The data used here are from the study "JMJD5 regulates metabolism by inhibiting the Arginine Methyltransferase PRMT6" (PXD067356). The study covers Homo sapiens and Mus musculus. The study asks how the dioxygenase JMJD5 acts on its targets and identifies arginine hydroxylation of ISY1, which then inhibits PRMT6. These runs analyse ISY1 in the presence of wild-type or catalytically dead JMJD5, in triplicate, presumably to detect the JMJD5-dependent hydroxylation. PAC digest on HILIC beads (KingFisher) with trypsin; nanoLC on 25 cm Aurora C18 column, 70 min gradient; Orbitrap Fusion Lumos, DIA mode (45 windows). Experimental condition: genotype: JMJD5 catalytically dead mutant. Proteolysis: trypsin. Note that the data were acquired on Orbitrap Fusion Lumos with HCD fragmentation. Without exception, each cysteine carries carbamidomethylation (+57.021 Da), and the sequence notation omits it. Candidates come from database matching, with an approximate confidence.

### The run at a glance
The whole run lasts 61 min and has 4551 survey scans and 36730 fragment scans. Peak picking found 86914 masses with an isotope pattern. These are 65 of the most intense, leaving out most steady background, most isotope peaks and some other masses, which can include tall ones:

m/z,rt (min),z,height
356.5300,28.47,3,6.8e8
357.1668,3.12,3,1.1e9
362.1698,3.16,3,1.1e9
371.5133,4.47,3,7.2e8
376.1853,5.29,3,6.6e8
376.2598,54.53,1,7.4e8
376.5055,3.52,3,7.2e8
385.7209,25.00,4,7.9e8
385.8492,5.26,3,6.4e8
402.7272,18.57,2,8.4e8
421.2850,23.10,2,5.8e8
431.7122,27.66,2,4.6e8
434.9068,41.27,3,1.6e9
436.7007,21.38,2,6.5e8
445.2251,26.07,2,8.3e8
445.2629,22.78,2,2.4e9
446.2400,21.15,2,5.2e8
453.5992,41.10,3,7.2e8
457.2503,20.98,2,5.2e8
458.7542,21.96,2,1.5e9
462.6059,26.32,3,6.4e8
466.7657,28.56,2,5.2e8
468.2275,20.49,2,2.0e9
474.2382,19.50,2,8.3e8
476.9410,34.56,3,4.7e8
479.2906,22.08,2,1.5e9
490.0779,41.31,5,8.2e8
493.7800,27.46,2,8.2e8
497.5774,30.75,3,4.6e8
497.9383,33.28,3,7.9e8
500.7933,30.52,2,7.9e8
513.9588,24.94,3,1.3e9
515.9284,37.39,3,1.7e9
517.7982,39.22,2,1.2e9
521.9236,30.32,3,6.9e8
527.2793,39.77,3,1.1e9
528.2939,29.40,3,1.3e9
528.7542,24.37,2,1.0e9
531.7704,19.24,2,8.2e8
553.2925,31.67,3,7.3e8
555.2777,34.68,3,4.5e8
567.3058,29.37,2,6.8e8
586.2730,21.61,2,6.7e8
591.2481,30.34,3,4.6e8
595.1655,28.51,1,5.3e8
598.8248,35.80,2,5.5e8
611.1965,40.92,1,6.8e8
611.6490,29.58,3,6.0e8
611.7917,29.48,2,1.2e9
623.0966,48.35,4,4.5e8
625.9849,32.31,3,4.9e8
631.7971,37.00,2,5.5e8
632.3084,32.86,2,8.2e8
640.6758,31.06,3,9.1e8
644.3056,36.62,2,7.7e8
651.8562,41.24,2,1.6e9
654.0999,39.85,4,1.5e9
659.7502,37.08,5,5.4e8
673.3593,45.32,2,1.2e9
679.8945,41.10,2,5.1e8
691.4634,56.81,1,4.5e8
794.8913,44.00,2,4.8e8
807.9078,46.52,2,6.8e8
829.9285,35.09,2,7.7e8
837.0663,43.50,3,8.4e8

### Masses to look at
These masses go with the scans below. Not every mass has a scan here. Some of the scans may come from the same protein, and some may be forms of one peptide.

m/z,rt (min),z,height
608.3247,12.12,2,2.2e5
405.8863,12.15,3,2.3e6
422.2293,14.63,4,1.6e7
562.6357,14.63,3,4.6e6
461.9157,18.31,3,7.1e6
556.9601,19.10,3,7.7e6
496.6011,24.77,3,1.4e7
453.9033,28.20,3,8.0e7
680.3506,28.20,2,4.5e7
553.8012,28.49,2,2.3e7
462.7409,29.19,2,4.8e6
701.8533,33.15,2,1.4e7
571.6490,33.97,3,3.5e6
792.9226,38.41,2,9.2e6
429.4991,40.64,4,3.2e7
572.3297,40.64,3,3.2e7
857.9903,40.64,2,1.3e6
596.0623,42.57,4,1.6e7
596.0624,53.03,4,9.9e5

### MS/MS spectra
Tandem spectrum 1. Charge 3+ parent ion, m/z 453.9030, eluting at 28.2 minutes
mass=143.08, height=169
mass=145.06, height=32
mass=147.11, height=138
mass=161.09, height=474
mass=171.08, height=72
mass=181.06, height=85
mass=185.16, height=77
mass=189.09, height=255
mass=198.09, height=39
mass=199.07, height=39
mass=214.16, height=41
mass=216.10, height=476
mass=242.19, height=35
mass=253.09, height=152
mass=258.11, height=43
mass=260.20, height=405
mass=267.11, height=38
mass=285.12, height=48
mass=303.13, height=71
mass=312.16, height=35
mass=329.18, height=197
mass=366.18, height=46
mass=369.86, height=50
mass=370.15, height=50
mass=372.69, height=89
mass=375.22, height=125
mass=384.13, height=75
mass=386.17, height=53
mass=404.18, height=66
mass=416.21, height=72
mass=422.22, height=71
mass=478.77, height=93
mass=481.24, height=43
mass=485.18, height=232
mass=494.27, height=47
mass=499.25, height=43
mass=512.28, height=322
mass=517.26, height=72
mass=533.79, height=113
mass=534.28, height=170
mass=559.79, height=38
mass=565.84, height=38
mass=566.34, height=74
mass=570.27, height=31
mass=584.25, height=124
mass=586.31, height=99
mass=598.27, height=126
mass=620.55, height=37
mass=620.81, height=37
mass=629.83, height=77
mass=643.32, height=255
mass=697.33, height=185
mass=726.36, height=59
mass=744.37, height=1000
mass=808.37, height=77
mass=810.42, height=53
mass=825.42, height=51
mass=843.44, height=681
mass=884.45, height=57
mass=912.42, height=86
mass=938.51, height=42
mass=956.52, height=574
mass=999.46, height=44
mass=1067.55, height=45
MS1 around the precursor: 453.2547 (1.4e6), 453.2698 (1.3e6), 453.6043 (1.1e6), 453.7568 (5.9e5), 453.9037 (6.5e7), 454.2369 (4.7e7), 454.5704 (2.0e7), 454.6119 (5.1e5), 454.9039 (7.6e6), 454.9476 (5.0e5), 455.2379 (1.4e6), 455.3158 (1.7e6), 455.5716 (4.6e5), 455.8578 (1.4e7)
Candidates, best first:
1. TSSQLVTMHDLK: almost certain, 99%
Labelled peaks:
m/z 147.11: y1
m/z 161.09: a2
m/z 171.08: b2-H2O
m/z 189.09: b2
m/z 198.09: int SQ-H2O
m/z 216.10: int SQ
m/z 242.19: y2-H2O
m/z 253.09: int HD
m/z 258.11: b3-H2O
m/z 260.20: y2
m/z 285.12: int SSQ-H2O
m/z 303.13: int SSQ
m/z 329.18: int SQL
m/z 366.18: int HDL
m/z 370.15: int TMH
m/z 372.69: y6(2+)
m/z 375.22: y3
m/z 384.13: int MHD
m/z 386.17: b4-H2O
m/z 404.18: b4
m/z 416.21: int SSQL
m/z 422.22: y7(2+)
m/z 478.77: y8(2+)
m/z 485.18: int TMHD
m/z 494.27: y4-H2O
m/z 499.25: b5-H2O
m/z 512.28: y4
m/z 517.26: b5
m/z 533.79: y9-H2O(2+)
m/z 534.28: y9-NH3(2+)
m/z 586.31: y10(2+)
m/z 629.83: y11(2+)
m/z 643.32: y5
m/z 726.36: y6-H2O
m/z 744.37: y6
m/z 825.42: y7-H2O
m/z 843.44: y7
m/z 938.51: y8-H2O
m/z 956.52: y8
m/z 1067.55: y9-NH3

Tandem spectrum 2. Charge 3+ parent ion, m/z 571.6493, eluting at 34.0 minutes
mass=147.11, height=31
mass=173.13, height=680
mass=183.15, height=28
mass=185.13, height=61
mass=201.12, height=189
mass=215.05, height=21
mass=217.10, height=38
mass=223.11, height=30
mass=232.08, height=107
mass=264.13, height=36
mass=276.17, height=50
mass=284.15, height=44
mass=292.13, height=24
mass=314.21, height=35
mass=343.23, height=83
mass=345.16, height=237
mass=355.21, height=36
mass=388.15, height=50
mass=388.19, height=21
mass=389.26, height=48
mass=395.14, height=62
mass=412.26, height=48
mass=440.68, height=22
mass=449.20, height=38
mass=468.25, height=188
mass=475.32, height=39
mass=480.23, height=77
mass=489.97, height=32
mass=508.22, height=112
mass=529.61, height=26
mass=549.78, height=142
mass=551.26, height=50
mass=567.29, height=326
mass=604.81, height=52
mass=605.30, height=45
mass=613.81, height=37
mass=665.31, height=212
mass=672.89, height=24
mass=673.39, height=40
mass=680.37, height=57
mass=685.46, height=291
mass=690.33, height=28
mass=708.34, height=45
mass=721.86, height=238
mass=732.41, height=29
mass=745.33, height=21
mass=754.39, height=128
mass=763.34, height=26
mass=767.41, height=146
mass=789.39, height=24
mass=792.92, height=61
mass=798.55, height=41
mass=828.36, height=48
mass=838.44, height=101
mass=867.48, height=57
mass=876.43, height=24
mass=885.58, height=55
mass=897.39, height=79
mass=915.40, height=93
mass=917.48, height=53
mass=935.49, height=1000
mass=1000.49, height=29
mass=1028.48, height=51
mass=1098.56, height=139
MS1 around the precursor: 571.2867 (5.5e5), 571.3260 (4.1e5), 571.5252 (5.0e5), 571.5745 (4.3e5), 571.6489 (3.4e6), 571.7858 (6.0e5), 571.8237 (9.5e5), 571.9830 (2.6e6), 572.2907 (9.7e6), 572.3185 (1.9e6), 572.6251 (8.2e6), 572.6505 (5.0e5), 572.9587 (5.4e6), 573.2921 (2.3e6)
Candidates, best first:
1. [Carbamyl]-RSTYNYSLPITVKK: more likely than not, 80%
Labelled peaks:
m/z 147.11: y1
m/z 343.23: y6(2+)
m/z 388.19: b3
m/z 449.20: b7-H2O(2+)
m/z 475.32: y4
m/z 551.26: b4
m/z 665.31: b5
m/z 685.46: y6
m/z 798.55: y7
m/z 828.36: b6
m/z 885.58: y8
m/z 897.39: b7-H2O
m/z 915.40: b7
m/z 1000.49: a8
m/z 1028.48: b8

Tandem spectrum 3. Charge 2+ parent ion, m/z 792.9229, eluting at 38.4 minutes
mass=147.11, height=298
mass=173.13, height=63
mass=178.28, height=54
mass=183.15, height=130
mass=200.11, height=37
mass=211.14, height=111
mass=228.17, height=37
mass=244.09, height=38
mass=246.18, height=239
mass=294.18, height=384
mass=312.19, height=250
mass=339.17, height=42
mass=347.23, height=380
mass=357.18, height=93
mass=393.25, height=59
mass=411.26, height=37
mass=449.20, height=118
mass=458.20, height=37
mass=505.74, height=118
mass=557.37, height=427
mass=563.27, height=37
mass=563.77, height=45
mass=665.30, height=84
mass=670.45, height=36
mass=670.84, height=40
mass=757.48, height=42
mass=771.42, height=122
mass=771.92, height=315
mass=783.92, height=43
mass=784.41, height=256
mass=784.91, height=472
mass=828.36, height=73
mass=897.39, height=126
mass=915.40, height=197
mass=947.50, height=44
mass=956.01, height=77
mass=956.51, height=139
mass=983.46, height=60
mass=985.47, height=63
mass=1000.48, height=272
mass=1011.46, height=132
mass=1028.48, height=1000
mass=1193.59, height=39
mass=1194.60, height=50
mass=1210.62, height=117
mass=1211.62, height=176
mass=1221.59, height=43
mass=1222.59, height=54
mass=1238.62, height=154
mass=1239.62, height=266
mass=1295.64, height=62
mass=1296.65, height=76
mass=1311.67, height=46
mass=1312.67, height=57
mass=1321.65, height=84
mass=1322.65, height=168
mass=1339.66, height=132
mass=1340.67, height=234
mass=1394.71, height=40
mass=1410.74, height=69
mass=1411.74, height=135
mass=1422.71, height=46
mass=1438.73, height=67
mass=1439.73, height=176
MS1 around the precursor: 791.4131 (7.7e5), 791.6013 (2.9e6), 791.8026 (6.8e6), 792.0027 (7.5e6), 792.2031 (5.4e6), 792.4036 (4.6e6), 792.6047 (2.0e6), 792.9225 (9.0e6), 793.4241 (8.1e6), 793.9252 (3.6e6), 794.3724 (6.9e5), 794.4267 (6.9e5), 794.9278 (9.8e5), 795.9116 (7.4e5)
Candidates, best first:
1. [Carbamyl]-RSTYNYSLPITVK: about even, 45%
Labelled peaks:
m/z 147.11: y1
m/z 183.15: int LP-CO
m/z 200.11: b1
m/z 211.14: int LP
m/z 228.17: y2-H2O
m/z 246.18: y2
m/z 294.18: int PIT-H2O
m/z 312.19: int PIT
m/z 347.23: y3
m/z 411.26: int SLPI
m/z 449.20: b7-H2O(2+)
m/z 458.20: b7(2+)
m/z 505.74: b8-H2O(2+)
m/z 557.37: y5
m/z 563.27: b9(2+)
m/z 563.77: b9(2+) isotope
m/z 665.30: b5
m/z 670.45: y6
m/z 757.48: y7
m/z 783.92: parent-H2O(2+)
m/z 784.41: parent-NH3(2+)
m/z 784.91: parent-NH3(2+) isotope
m/z 828.36: b6
m/z 897.39: b7-H2O
m/z 915.40: b7
m/z 1000.48: a8
m/z 1011.46: b8-NH3
m/z 1028.48: b8
m/z 1210.62: a10
m/z 1221.59: b10-NH3
m/z 1222.59: b10-NH3 isotope
m/z 1238.62: b10
m/z 1311.67: a11
m/z 1312.67: a11 isotope
m/z 1321.65: b11-H2O
m/z 1339.66: b11
m/z 1410.74: a12
m/z 1438.73: b12

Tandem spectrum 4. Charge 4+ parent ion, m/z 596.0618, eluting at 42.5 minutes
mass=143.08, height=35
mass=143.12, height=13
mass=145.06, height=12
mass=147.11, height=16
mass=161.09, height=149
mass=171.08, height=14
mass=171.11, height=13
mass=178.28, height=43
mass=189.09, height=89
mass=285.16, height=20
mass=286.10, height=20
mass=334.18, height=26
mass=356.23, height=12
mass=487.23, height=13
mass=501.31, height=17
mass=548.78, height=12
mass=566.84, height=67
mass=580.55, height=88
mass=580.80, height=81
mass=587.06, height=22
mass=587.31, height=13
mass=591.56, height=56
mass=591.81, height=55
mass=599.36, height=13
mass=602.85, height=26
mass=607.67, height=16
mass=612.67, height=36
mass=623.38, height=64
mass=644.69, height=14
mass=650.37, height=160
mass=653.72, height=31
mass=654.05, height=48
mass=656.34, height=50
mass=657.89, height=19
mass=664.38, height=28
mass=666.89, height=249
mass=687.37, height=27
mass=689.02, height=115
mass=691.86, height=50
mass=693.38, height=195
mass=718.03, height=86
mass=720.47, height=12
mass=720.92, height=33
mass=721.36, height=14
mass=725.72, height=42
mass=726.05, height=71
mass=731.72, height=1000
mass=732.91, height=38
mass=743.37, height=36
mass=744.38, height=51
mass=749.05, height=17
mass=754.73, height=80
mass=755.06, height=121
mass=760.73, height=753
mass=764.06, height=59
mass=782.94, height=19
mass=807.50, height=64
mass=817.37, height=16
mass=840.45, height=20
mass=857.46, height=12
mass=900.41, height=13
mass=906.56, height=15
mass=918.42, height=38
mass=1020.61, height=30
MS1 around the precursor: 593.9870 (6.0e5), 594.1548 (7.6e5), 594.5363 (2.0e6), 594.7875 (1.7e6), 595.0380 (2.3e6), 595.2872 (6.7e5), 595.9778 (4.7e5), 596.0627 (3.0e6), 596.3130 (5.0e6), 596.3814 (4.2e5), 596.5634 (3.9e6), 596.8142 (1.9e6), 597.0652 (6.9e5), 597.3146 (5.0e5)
Candidates, best first:
1. TSDELRDTMSLMIRQTIRSK: almost certain, 99%
Labelled peaks:
m/z 147.11: y1
m/z 161.09: a2
m/z 171.08: b2-H2O
m/z 189.09: b2
m/z 286.10: b3-H2O
m/z 501.31: y8(2+)
m/z 566.84: y9(2+)
m/z 591.56: parent-H2O(4+)
m/z 591.81: parent-NH3(4+)
m/z 612.67: y15(3+)
m/z 623.38: y10(2+)
m/z 650.37: y16(3+)
m/z 657.89: y11-H2O(2+)
m/z 666.89: y11(2+)
m/z 693.38: y17(3+)
m/z 731.72: y18(3+)
m/z 760.73: y19(3+)
m/z 782.94: y13(2+)
m/z 817.37: b7
m/z 840.45: y14(2+)
m/z 900.41: b8-H2O
m/z 918.42: b8
Probably co-isolated: VANVSLLALYK/2 at m/z 595.86, with b2 171.11, b3 285.16, y6 720.47, y7 807.50, y8 906.56, y9 1020.61

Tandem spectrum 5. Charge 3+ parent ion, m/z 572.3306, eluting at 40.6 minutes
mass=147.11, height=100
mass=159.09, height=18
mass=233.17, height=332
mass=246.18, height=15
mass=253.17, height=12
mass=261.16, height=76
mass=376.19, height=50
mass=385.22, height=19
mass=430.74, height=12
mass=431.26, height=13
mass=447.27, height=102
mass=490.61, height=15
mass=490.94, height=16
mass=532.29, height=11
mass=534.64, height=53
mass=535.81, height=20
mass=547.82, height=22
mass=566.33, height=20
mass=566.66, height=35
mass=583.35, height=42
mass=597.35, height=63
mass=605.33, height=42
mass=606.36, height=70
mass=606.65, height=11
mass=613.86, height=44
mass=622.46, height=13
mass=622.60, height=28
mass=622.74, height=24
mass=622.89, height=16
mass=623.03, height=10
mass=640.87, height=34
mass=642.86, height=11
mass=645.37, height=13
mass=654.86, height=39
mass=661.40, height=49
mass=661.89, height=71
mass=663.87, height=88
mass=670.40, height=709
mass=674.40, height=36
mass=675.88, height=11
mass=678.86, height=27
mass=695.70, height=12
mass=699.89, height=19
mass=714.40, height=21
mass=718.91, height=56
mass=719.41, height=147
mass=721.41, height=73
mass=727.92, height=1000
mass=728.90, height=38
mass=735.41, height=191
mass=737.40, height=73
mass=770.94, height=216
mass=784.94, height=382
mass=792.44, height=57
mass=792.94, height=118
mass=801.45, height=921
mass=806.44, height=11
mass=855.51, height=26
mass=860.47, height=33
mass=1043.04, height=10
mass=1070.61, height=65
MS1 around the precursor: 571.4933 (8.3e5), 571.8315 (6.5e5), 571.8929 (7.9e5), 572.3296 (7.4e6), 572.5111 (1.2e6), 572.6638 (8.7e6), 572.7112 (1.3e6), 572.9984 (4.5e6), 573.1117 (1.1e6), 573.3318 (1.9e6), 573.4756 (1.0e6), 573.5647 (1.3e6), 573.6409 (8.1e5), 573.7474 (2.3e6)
Candidates, best first:
1. LFDIRPIWSRNAVK: almost certain, 99%
Labelled peaks:
m/z 147.11: y1
m/z 159.09: W immonium
m/z 233.17: a2
m/z 246.18: y2
m/z 261.16: b2
m/z 376.19: b3
m/z 385.22: int DIR
m/z 430.74: y7(2+)
m/z 431.26: y4
m/z 447.27: y11(3+)
m/z 532.29: int FDIR
m/z 534.64: y13(3+)
m/z 535.81: y9(2+)
m/z 566.33: parent-H2O(3+)
m/z 566.66: parent-NH3(3+)
m/z 613.86: y10(2+)
m/z 642.86: b10(2+)
m/z 645.37: b5
m/z 661.40: y11-H2O(2+)
m/z 661.89: y11-NH3(2+)
m/z 670.40: y11(2+)
m/z 674.40: y6
m/z 699.89: b11(2+)
m/z 718.91: y12-H2O(2+)
m/z 719.41: y12-NH3(2+)
m/z 727.92: y12(2+)
m/z 735.41: b12(2+)
m/z 784.94: b13(2+)
m/z 792.44: y13-H2O(2+)
m/z 792.94: y13-NH3(2+)
m/z 801.45: y13(2+)
m/z 855.51: b7
m/z 860.47: y7
m/z 1070.61: y9

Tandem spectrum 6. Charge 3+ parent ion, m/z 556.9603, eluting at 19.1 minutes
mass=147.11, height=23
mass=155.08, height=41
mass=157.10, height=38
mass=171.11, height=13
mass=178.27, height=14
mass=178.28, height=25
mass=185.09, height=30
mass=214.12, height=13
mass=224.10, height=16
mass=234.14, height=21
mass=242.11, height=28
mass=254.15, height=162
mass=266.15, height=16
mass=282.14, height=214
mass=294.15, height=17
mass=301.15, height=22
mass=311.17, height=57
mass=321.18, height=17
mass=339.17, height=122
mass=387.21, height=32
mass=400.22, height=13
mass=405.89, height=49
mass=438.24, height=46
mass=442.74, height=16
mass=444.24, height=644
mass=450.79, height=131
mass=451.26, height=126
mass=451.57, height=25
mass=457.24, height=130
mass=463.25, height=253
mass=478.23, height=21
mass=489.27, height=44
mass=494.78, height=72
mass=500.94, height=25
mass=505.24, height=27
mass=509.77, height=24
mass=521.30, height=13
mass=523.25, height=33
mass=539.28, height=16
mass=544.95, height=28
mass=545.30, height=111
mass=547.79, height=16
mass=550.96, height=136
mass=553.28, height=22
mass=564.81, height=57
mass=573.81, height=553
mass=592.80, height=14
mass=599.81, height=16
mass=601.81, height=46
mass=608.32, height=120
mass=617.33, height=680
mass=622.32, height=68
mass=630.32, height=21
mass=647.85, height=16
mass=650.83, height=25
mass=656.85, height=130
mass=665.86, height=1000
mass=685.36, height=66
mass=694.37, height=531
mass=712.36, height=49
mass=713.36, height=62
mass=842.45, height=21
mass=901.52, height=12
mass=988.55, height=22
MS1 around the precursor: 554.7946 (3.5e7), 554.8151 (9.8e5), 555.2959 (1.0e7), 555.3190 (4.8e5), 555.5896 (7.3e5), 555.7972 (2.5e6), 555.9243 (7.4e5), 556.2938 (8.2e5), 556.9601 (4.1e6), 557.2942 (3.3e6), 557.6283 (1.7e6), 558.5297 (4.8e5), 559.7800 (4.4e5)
Candidates, best first:
1. [Gln->pyro-Glu]-QGLGPSGTSGARKPASSK: almost certain, 99%
Labelled peaks:
m/z 147.11: y1
m/z 155.08: int GP
m/z 157.10: int PS-CO
m/z 171.11: int GL
m/z 185.09: int PS
m/z 224.10: int GPS-H2O
m/z 234.14: y2
m/z 242.11: int GPS
m/z 254.15: a3
m/z 282.14: b3
m/z 311.17: a4
m/z 321.18: y3
m/z 339.17: b4
m/z 463.25: y15(3+)
m/z 489.27: y5
m/z 494.78: y10(2+)
m/z 500.94: y16(3+)
m/z 505.24: b6-H2O
m/z 523.25: b6
m/z 545.30: y11(2+)
m/z 550.96: parent-H2O(3+)
m/z 564.81: y12-H2O(2+)
m/z 573.81: y12(2+)
m/z 608.32: y13-H2O(2+)
m/z 617.33: y13(2+)
m/z 656.85: y14-H2O(2+)
m/z 665.86: y14(2+)
m/z 685.36: y15-H2O(2+)
m/z 694.37: y15(2+)
m/z 901.52: y9
m/z 988.55: y10

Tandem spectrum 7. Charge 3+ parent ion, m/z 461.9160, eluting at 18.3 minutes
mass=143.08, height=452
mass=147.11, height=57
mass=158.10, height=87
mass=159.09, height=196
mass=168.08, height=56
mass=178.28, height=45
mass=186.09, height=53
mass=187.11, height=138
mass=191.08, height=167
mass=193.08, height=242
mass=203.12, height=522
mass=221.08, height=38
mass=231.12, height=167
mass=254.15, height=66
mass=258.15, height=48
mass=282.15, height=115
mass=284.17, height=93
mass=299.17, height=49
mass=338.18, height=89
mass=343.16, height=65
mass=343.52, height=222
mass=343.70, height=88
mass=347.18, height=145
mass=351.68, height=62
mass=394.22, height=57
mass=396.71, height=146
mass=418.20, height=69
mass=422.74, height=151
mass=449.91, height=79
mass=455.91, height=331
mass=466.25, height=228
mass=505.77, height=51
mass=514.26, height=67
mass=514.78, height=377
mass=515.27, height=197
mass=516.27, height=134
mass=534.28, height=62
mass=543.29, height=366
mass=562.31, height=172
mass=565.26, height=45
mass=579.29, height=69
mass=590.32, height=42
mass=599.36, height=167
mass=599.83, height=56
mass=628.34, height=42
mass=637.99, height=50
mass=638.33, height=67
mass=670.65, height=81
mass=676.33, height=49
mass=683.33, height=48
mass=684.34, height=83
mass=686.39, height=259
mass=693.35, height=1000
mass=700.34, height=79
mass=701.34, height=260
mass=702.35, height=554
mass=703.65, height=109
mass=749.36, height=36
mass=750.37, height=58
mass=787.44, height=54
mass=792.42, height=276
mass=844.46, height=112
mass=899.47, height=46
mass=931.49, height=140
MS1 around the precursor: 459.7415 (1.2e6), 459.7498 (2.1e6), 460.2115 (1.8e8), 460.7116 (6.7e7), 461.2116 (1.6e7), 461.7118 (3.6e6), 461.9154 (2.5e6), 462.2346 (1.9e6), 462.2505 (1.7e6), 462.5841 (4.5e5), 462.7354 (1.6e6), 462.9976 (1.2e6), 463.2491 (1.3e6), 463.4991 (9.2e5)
Candidates, best first:
1. QGLGPSGTSGARKPA: almost certain, 99%
Labelled peaks:
m/z 168.08: b2-H2O
m/z 186.09: b2
m/z 187.11: y2
m/z 282.15: b3-NH3
m/z 299.17: b3
m/z 338.18: b4-H2O
m/z 343.16: int PSGT
m/z 343.70: y7(2+)
m/z 394.22: y8(2+)
m/z 422.74: y9(2+)
m/z 455.91: parent-H2O(3+)
m/z 466.25: y10(2+)
m/z 505.77: y11-H2O(2+)
m/z 514.78: y11(2+)
m/z 534.28: y12-H2O(2+)
m/z 543.29: y12(2+)
m/z 579.29: b7-H2O
m/z 590.32: b13-H2O(2+)
m/z 599.36: y6
m/z 599.83: y13(2+)
m/z 628.34: y14(2+)
m/z 686.39: y7
m/z 787.44: y8
m/z 844.46: y9
m/z 931.49: y10

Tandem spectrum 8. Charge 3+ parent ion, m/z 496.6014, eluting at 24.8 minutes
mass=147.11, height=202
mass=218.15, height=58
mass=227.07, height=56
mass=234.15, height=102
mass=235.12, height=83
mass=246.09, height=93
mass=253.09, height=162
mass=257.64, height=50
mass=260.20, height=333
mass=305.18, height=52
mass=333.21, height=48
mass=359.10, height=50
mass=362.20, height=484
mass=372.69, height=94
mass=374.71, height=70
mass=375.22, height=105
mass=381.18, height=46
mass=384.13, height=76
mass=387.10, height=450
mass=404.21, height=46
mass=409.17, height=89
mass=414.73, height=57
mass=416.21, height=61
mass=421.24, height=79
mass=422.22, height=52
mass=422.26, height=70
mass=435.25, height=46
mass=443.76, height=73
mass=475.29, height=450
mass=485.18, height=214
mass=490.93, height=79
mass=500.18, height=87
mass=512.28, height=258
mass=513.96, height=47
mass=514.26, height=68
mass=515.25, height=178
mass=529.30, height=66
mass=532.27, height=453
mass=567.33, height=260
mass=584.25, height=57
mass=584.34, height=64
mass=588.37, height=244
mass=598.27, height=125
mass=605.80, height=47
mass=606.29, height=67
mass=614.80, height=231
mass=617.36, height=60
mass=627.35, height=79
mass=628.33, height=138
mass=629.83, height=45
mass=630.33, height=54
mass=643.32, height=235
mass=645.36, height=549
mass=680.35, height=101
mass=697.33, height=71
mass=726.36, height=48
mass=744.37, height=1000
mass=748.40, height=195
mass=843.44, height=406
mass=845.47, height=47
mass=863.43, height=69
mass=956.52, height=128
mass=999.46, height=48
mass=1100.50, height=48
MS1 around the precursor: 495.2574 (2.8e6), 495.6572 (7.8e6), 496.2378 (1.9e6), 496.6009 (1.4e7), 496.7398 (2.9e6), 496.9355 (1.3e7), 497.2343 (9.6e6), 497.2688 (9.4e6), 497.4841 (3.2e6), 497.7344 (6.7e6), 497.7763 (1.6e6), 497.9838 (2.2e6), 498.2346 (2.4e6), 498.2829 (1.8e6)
Relative to scan 1, this peptide measures about 128.10 Da heavier. Recurring here: scan 1's y4, y5, y6, y6(2+), y7, y7(2+), y8 and y11(2+). Shifted by that mass: scan 1's b4 to 532.27 (b5 here), b5 to 645.36 (b6 here).
Candidates, best first:
1. KTSSQLVTMHDLK: almost certain, 99%
Labelled peaks:
m/z 147.11: y1
m/z 253.09: int HD
m/z 257.64: b5-H2O(2+)
m/z 260.20: y2
m/z 372.69: y6(2+)
m/z 375.22: y3
m/z 384.13: int MHD
m/z 404.21: b4
m/z 416.21: int SSQL
m/z 422.22: y7(2+)
m/z 485.18: int TMHD
m/z 490.93: parent-NH3(3+)
m/z 512.28: y4
m/z 514.26: b5-H2O
m/z 515.25: b5-NH3
m/z 532.27: b5
m/z 605.80: b11-H2O(2+)
m/z 606.29: b11-NH3(2+)
m/z 614.80: b11(2+)
m/z 617.36: a6
m/z 627.35: b6-H2O
m/z 628.33: b6-NH3
m/z 629.83: y11(2+)
m/z 630.33: y11(2+) isotope
m/z 643.32: y5
m/z 645.36: b6
m/z 680.35: y12(2+)
m/z 726.36: y6-H2O
m/z 744.37: y6
m/z 843.44: y7
m/z 845.47: b8
m/z 956.52: y8

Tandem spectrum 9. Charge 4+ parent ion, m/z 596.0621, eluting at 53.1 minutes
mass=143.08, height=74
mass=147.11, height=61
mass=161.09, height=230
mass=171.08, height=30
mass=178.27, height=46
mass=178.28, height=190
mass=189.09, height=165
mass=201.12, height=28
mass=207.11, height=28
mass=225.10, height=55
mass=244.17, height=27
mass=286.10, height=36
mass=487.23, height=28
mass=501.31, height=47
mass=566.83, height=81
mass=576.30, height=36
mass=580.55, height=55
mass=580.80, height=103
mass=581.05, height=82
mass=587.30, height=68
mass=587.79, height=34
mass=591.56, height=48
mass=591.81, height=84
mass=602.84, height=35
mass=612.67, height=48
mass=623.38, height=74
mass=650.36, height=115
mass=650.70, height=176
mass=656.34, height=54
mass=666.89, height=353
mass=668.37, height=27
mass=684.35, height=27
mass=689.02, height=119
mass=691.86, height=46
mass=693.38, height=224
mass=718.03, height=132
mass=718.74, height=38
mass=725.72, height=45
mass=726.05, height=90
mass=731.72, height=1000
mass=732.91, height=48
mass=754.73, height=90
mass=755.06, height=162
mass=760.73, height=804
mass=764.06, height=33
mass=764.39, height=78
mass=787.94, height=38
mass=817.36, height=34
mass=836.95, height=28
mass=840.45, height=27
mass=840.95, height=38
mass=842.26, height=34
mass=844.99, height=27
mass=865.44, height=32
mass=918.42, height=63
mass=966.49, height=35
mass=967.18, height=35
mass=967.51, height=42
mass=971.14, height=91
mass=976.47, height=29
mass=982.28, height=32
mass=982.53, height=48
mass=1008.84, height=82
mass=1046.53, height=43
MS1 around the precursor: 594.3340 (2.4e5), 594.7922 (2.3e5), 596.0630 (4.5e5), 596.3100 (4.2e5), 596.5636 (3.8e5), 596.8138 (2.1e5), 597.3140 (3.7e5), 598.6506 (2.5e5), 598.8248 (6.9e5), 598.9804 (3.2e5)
Same precursor as scan 4, but 11 min later. Shared peaks include scan 4's y10(2+), y11(2+), y14(2+), y15(3+), y16(3+), y17(3+), y18(3+) and y19(3+).
Candidates, best first:
1. TSDELRDTMSLMIRQTIRSK: almost certain, 99%
Labelled peaks:
m/z 147.11: y1
m/z 161.09: a2
m/z 171.08: b2-H2O
m/z 189.09: b2
m/z 201.12: int SL
m/z 286.10: b3-H2O
m/z 501.31: y8(2+)
m/z 566.83: y9(2+)
m/z 591.56: parent-H2O(4+)
m/z 591.81: parent-NH3(4+)
m/z 612.67: y15(3+)
m/z 623.38: y10(2+)
m/z 650.36: y16(3+)
m/z 650.70: y16(3+) isotope
m/z 666.89: y11(2+)
m/z 693.38: y17(3+)
m/z 731.72: y18(3+)
m/z 760.73: y19(3+)
m/z 817.36: b7
m/z 840.45: y14(2+)
m/z 840.95: y14(2+) isotope
m/z 918.42: b8

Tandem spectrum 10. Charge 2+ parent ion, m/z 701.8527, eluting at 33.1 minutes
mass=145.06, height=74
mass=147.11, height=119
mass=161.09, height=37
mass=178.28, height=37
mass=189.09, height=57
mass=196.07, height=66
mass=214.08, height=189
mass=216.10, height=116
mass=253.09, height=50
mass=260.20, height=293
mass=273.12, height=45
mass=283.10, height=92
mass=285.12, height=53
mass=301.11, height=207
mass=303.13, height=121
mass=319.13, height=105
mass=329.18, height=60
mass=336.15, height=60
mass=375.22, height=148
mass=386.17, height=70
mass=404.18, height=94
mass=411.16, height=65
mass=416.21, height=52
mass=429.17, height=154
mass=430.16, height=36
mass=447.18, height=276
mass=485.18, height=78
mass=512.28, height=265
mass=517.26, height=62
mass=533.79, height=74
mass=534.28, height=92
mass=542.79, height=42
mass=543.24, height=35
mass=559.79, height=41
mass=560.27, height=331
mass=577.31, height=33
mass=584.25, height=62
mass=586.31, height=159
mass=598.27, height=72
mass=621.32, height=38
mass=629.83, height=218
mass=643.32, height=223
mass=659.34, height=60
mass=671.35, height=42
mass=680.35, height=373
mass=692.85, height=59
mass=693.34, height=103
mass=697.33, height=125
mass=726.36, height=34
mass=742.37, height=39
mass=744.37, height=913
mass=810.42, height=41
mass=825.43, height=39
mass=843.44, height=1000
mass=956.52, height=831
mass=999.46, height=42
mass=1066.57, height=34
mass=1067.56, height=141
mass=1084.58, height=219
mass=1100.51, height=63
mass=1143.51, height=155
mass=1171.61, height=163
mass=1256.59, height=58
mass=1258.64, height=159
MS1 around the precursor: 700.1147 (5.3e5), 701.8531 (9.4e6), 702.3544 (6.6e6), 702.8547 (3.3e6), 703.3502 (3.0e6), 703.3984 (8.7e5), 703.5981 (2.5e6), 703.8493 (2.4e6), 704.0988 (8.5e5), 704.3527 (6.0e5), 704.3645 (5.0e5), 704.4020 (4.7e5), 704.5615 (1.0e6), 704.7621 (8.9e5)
Compared with scan 1, this peptide measures about 43.00 Da heavier. Shared peaks include that scan's y3, y4, y5, y6, y7, y8, y10(2+) and y11(2+). Shifted by that mass: that scan's b4 to 447.18, b5 to 560.27.
Candidates, best first:
1. [Carbamyl]-TSSQLVTMHDLK: highly likely, 85%
Labelled peaks:
m/z 145.06: b1
m/z 147.11: y1
m/z 214.08: b2-H2O
m/z 216.10: int SQ
m/z 253.09: int HD
m/z 260.20: y2
m/z 285.12: int SSQ-H2O
m/z 301.11: b3-H2O
m/z 303.13: int SSQ
m/z 319.13: b3
m/z 329.18: int SQL
m/z 375.22: y3
m/z 416.21: int SSQL
m/z 429.17: b4-H2O
m/z 430.16: b4-NH3
m/z 447.18: b4
m/z 485.18: int TMHD
m/z 512.28: y4
m/z 533.79: y9-H2O(2+)
m/z 534.28: y9-NH3(2+)
m/z 542.79: y9(2+)
m/z 543.24: b5-NH3
m/z 560.27: b5
m/z 577.31: y10-H2O(2+)
m/z 586.31: y10(2+)
m/z 621.32: y11-NH3(2+)
m/z 629.83: y11(2+)
m/z 643.32: y5
m/z 659.34: b6
m/z 692.85: parent-H2O(2+)
m/z 693.34: parent-NH3(2+)
m/z 726.36: y6-H2O
m/z 742.37: b7-H2O
m/z 744.37: y6
m/z 825.43: y7-H2O
m/z 843.44: y7
m/z 956.52: y8
m/z 1066.57: y9-H2O
m/z 1067.56: y9-NH3
m/z 1084.58: y9
m/z 1143.51: b10
m/z 1171.61: y10
m/z 1256.59: b11
m/z 1258.64: y11

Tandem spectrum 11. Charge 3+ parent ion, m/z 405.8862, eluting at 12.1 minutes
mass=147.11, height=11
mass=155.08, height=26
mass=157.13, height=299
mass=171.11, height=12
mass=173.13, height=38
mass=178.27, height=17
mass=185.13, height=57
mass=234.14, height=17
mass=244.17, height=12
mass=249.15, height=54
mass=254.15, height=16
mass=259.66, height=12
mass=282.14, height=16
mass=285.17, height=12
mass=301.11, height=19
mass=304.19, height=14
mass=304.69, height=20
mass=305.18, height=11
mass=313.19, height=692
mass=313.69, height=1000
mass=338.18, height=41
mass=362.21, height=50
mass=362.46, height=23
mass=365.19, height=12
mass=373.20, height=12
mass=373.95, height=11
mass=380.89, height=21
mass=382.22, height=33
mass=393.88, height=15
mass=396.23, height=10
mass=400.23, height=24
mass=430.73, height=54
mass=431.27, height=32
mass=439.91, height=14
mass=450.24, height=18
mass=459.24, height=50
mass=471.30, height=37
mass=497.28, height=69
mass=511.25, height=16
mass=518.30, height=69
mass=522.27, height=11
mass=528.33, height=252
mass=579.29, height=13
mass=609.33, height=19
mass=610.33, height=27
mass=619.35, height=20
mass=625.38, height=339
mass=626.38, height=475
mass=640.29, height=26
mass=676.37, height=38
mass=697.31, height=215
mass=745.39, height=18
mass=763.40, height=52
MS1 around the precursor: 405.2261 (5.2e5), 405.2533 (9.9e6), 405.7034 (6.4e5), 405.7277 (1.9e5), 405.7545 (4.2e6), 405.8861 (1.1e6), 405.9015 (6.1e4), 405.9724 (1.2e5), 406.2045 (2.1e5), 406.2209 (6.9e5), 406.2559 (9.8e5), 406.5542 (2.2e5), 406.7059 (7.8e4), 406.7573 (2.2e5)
Compared with scan 7, the neutral mass is about 168.09 Da lighter. Moved by the same mass, divided by the ion's charge: scan 7's y6 to 431.27 (y4 here), y7 to 518.30 (y5 here), y7(2+) to 259.66 (y5(2+) here), y8 to 619.35 (y6 here), y9 to 676.37 (y7 here).
Candidates, best first:
1. QGLGPSGTSGARK: highly likely, 90%
Labelled peaks:
m/z 147.11: y1
m/z 259.66: y5(2+)
m/z 282.14: b3-NH3
m/z 338.18: b4-H2O
m/z 373.20: y8-H2O(2+)
m/z 430.73: y9(2+)
m/z 431.27: y4
m/z 450.24: y10-H2O(2+)
m/z 459.24: y10(2+)
m/z 518.30: y5
m/z 522.27: b6-H2O
m/z 579.29: b7-H2O
m/z 619.35: y6
m/z 676.37: y7
m/z 745.39: y8-H2O
m/z 763.40: y8

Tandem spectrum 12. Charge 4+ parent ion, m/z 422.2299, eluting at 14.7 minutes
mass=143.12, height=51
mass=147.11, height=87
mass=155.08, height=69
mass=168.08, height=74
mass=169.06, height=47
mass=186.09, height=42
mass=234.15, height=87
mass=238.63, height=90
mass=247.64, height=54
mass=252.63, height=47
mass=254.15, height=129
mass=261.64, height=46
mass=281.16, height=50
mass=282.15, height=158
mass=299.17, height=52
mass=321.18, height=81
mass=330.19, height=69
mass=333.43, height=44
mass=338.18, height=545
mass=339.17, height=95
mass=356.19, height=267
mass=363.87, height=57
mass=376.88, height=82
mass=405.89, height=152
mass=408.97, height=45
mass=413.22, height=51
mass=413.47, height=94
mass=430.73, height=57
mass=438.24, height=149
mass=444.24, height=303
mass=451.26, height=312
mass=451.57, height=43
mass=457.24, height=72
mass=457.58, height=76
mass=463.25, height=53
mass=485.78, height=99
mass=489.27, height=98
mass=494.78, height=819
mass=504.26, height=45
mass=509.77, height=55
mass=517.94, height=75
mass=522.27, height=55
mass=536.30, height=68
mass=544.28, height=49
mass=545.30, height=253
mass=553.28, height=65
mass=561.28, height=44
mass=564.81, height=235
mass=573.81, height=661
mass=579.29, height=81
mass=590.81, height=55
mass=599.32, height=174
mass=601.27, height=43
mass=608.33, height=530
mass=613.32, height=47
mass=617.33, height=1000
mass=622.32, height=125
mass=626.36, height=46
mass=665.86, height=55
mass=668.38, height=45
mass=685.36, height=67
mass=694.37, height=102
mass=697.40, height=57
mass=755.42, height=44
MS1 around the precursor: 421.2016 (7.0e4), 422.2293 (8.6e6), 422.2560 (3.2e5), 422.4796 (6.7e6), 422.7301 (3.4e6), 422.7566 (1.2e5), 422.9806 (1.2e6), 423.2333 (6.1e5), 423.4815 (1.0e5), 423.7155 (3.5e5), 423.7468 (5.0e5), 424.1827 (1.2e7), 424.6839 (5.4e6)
Against scan 6, the neutral mass is about 17.03 Da heavier. The peaks in common include that scan's y5, y10(2+), y11(2+), y12(2+), y13(2+), y14(2+), y15(2+) and y15(3+). Moved by the same mass: that scan's b3 to 299.17, b4 to 356.19.
Candidates, best first:
1. QGLGPSGTSGARKPASSK: almost certain, 99%
Labelled peaks:
m/z 147.11: y1
m/z 155.08: int GP
m/z 168.08: b2-H2O
m/z 169.06: b2-NH3
m/z 186.09: b2
m/z 234.15: y2
m/z 281.16: b3-H2O
m/z 282.15: b3-NH3
m/z 299.17: b3
m/z 321.18: y3
m/z 330.19: y10(3+)
m/z 338.18: b4-H2O
m/z 339.17: b4-NH3
m/z 356.19: b4
m/z 363.87: y11(3+)
m/z 444.24: y14(3+)
m/z 451.26: y9(2+)
m/z 463.25: y15(3+)
m/z 485.78: y10-H2O(2+)
m/z 489.27: y5
m/z 494.78: y10(2+)
m/z 522.27: b6-H2O
m/z 536.30: y11-H2O(2+)
m/z 545.30: y11(2+)
m/z 564.81: y12-H2O(2+)
m/z 573.81: y12(2+)
m/z 579.29: b7-H2O
m/z 590.81: b13-NH3(2+)
m/z 599.32: b13(2+)
m/z 608.33: y13-H2O(2+)
m/z 617.33: y13(2+)
m/z 665.86: y14(2+)
m/z 685.36: y15-H2O(2+)
m/z 694.37: y15(2+)

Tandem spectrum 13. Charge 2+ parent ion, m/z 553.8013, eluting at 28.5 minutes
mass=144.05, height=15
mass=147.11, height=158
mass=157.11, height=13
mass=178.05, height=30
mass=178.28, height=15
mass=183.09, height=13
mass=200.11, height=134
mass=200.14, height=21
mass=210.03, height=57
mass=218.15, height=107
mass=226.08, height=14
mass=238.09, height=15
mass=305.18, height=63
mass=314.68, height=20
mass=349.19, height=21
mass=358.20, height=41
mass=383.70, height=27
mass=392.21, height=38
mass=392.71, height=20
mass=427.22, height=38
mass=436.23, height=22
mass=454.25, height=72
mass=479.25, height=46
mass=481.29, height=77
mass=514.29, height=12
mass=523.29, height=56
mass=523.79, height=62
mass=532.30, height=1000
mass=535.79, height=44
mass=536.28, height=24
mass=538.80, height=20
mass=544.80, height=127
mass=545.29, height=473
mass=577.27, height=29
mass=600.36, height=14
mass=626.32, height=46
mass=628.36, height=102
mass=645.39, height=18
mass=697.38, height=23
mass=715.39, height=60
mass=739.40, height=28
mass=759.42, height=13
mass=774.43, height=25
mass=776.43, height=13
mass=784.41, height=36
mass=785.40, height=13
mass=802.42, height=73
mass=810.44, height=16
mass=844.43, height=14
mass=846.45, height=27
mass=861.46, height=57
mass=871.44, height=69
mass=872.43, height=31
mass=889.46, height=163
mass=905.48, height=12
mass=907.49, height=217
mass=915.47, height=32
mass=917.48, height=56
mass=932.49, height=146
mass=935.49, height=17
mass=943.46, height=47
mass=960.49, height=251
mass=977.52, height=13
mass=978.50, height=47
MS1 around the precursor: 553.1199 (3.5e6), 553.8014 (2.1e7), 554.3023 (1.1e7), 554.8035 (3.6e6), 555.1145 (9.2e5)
Candidates, best first:
1. [Carbamyl]-RPALFSSSAK: highly likely, 90%
Labelled peaks:
m/z 147.11: y1
m/z 200.11: b1
m/z 200.14: y2-H2O
m/z 218.15: y2
m/z 305.18: y3
m/z 314.68: b5(2+)
m/z 349.19: b6-H2O(2+)
m/z 358.20: b6(2+)
m/z 392.21: y4
m/z 392.71: b7-H2O(2+)
m/z 436.23: b8-H2O(2+)
m/z 454.25: y9(2+)
m/z 479.25: y5
m/z 481.29: b4
m/z 544.80: parent-H2O(2+)
m/z 545.29: parent-NH3(2+)
m/z 600.36: a5
m/z 626.32: y6
m/z 628.36: b5
m/z 697.38: b6-H2O
m/z 715.39: b6
m/z 739.40: y7
m/z 774.43: a7
m/z 784.41: b7-H2O
m/z 785.40: b7-NH3
m/z 802.42: b7
m/z 810.44: y8
m/z 861.46: a8
m/z 871.44: b8-H2O
m/z 872.43: b8-NH3
m/z 889.46: b8
m/z 907.49: y9
m/z 932.49: a9
m/z 943.46: b9-NH3
m/z 960.49: b9

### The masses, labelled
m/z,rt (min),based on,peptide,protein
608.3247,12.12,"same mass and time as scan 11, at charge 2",QGLGPSGTSGARK,GTF3C5
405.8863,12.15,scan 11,QGLGPSGTSGARK,GTF3C5
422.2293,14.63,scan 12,QGLGPSGTSGARKPASSK,GTF3C5
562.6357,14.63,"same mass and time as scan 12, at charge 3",QGLGPSGTSGARKPASSK,GTF3C5
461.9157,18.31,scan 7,QGLGPSGTSGARKPA,GTF3C5
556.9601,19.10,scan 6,[Gln->pyro-Glu]-QGLGPSGTSGARKPASSK,GTF3C5
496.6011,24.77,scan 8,KTSSQLVTMHDLK,GTF3C5
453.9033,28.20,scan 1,TSSQLVTMHDLK,GTF3C5
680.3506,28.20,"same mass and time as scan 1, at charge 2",TSSQLVTMHDLK,GTF3C5
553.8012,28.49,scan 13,[Carbamyl]-RPALFSSSAK,GTF3C5
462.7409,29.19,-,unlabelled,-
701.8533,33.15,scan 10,[Carbamyl]-TSSQLVTMHDLK,GTF3C5
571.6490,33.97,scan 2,[Carbamyl]-RSTYNYSLPITVKK (uncertain),"GTF3C5, if the peptide is right"
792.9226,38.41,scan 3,[Carbamyl]-RSTYNYSLPITVK (only a guess),"GTF3C5, if the peptide is right"
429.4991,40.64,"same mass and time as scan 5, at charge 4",LFDIRPIWSRNAVK,GTF3C5
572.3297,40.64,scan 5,LFDIRPIWSRNAVK,GTF3C5
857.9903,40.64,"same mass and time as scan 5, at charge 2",LFDIRPIWSRNAVK,GTF3C5
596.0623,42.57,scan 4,TSDELRDTMSLMIRQTIRSK,GTF3C5
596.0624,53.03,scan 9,TSDELRDTMSLMIRQTIRSK,GTF3C5

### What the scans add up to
- Scans 1, 4, 5, 6, 7, 8, 9, 10, 11, 12 and 13: 8 peptides of General transcription factor 3C polypeptide 5 (GTF3C5, Q9Y5Q8). These scans cover residues 257-270, 355-385 and 443-472 of its 519 residues. Scans 2 and 3 may belong here too.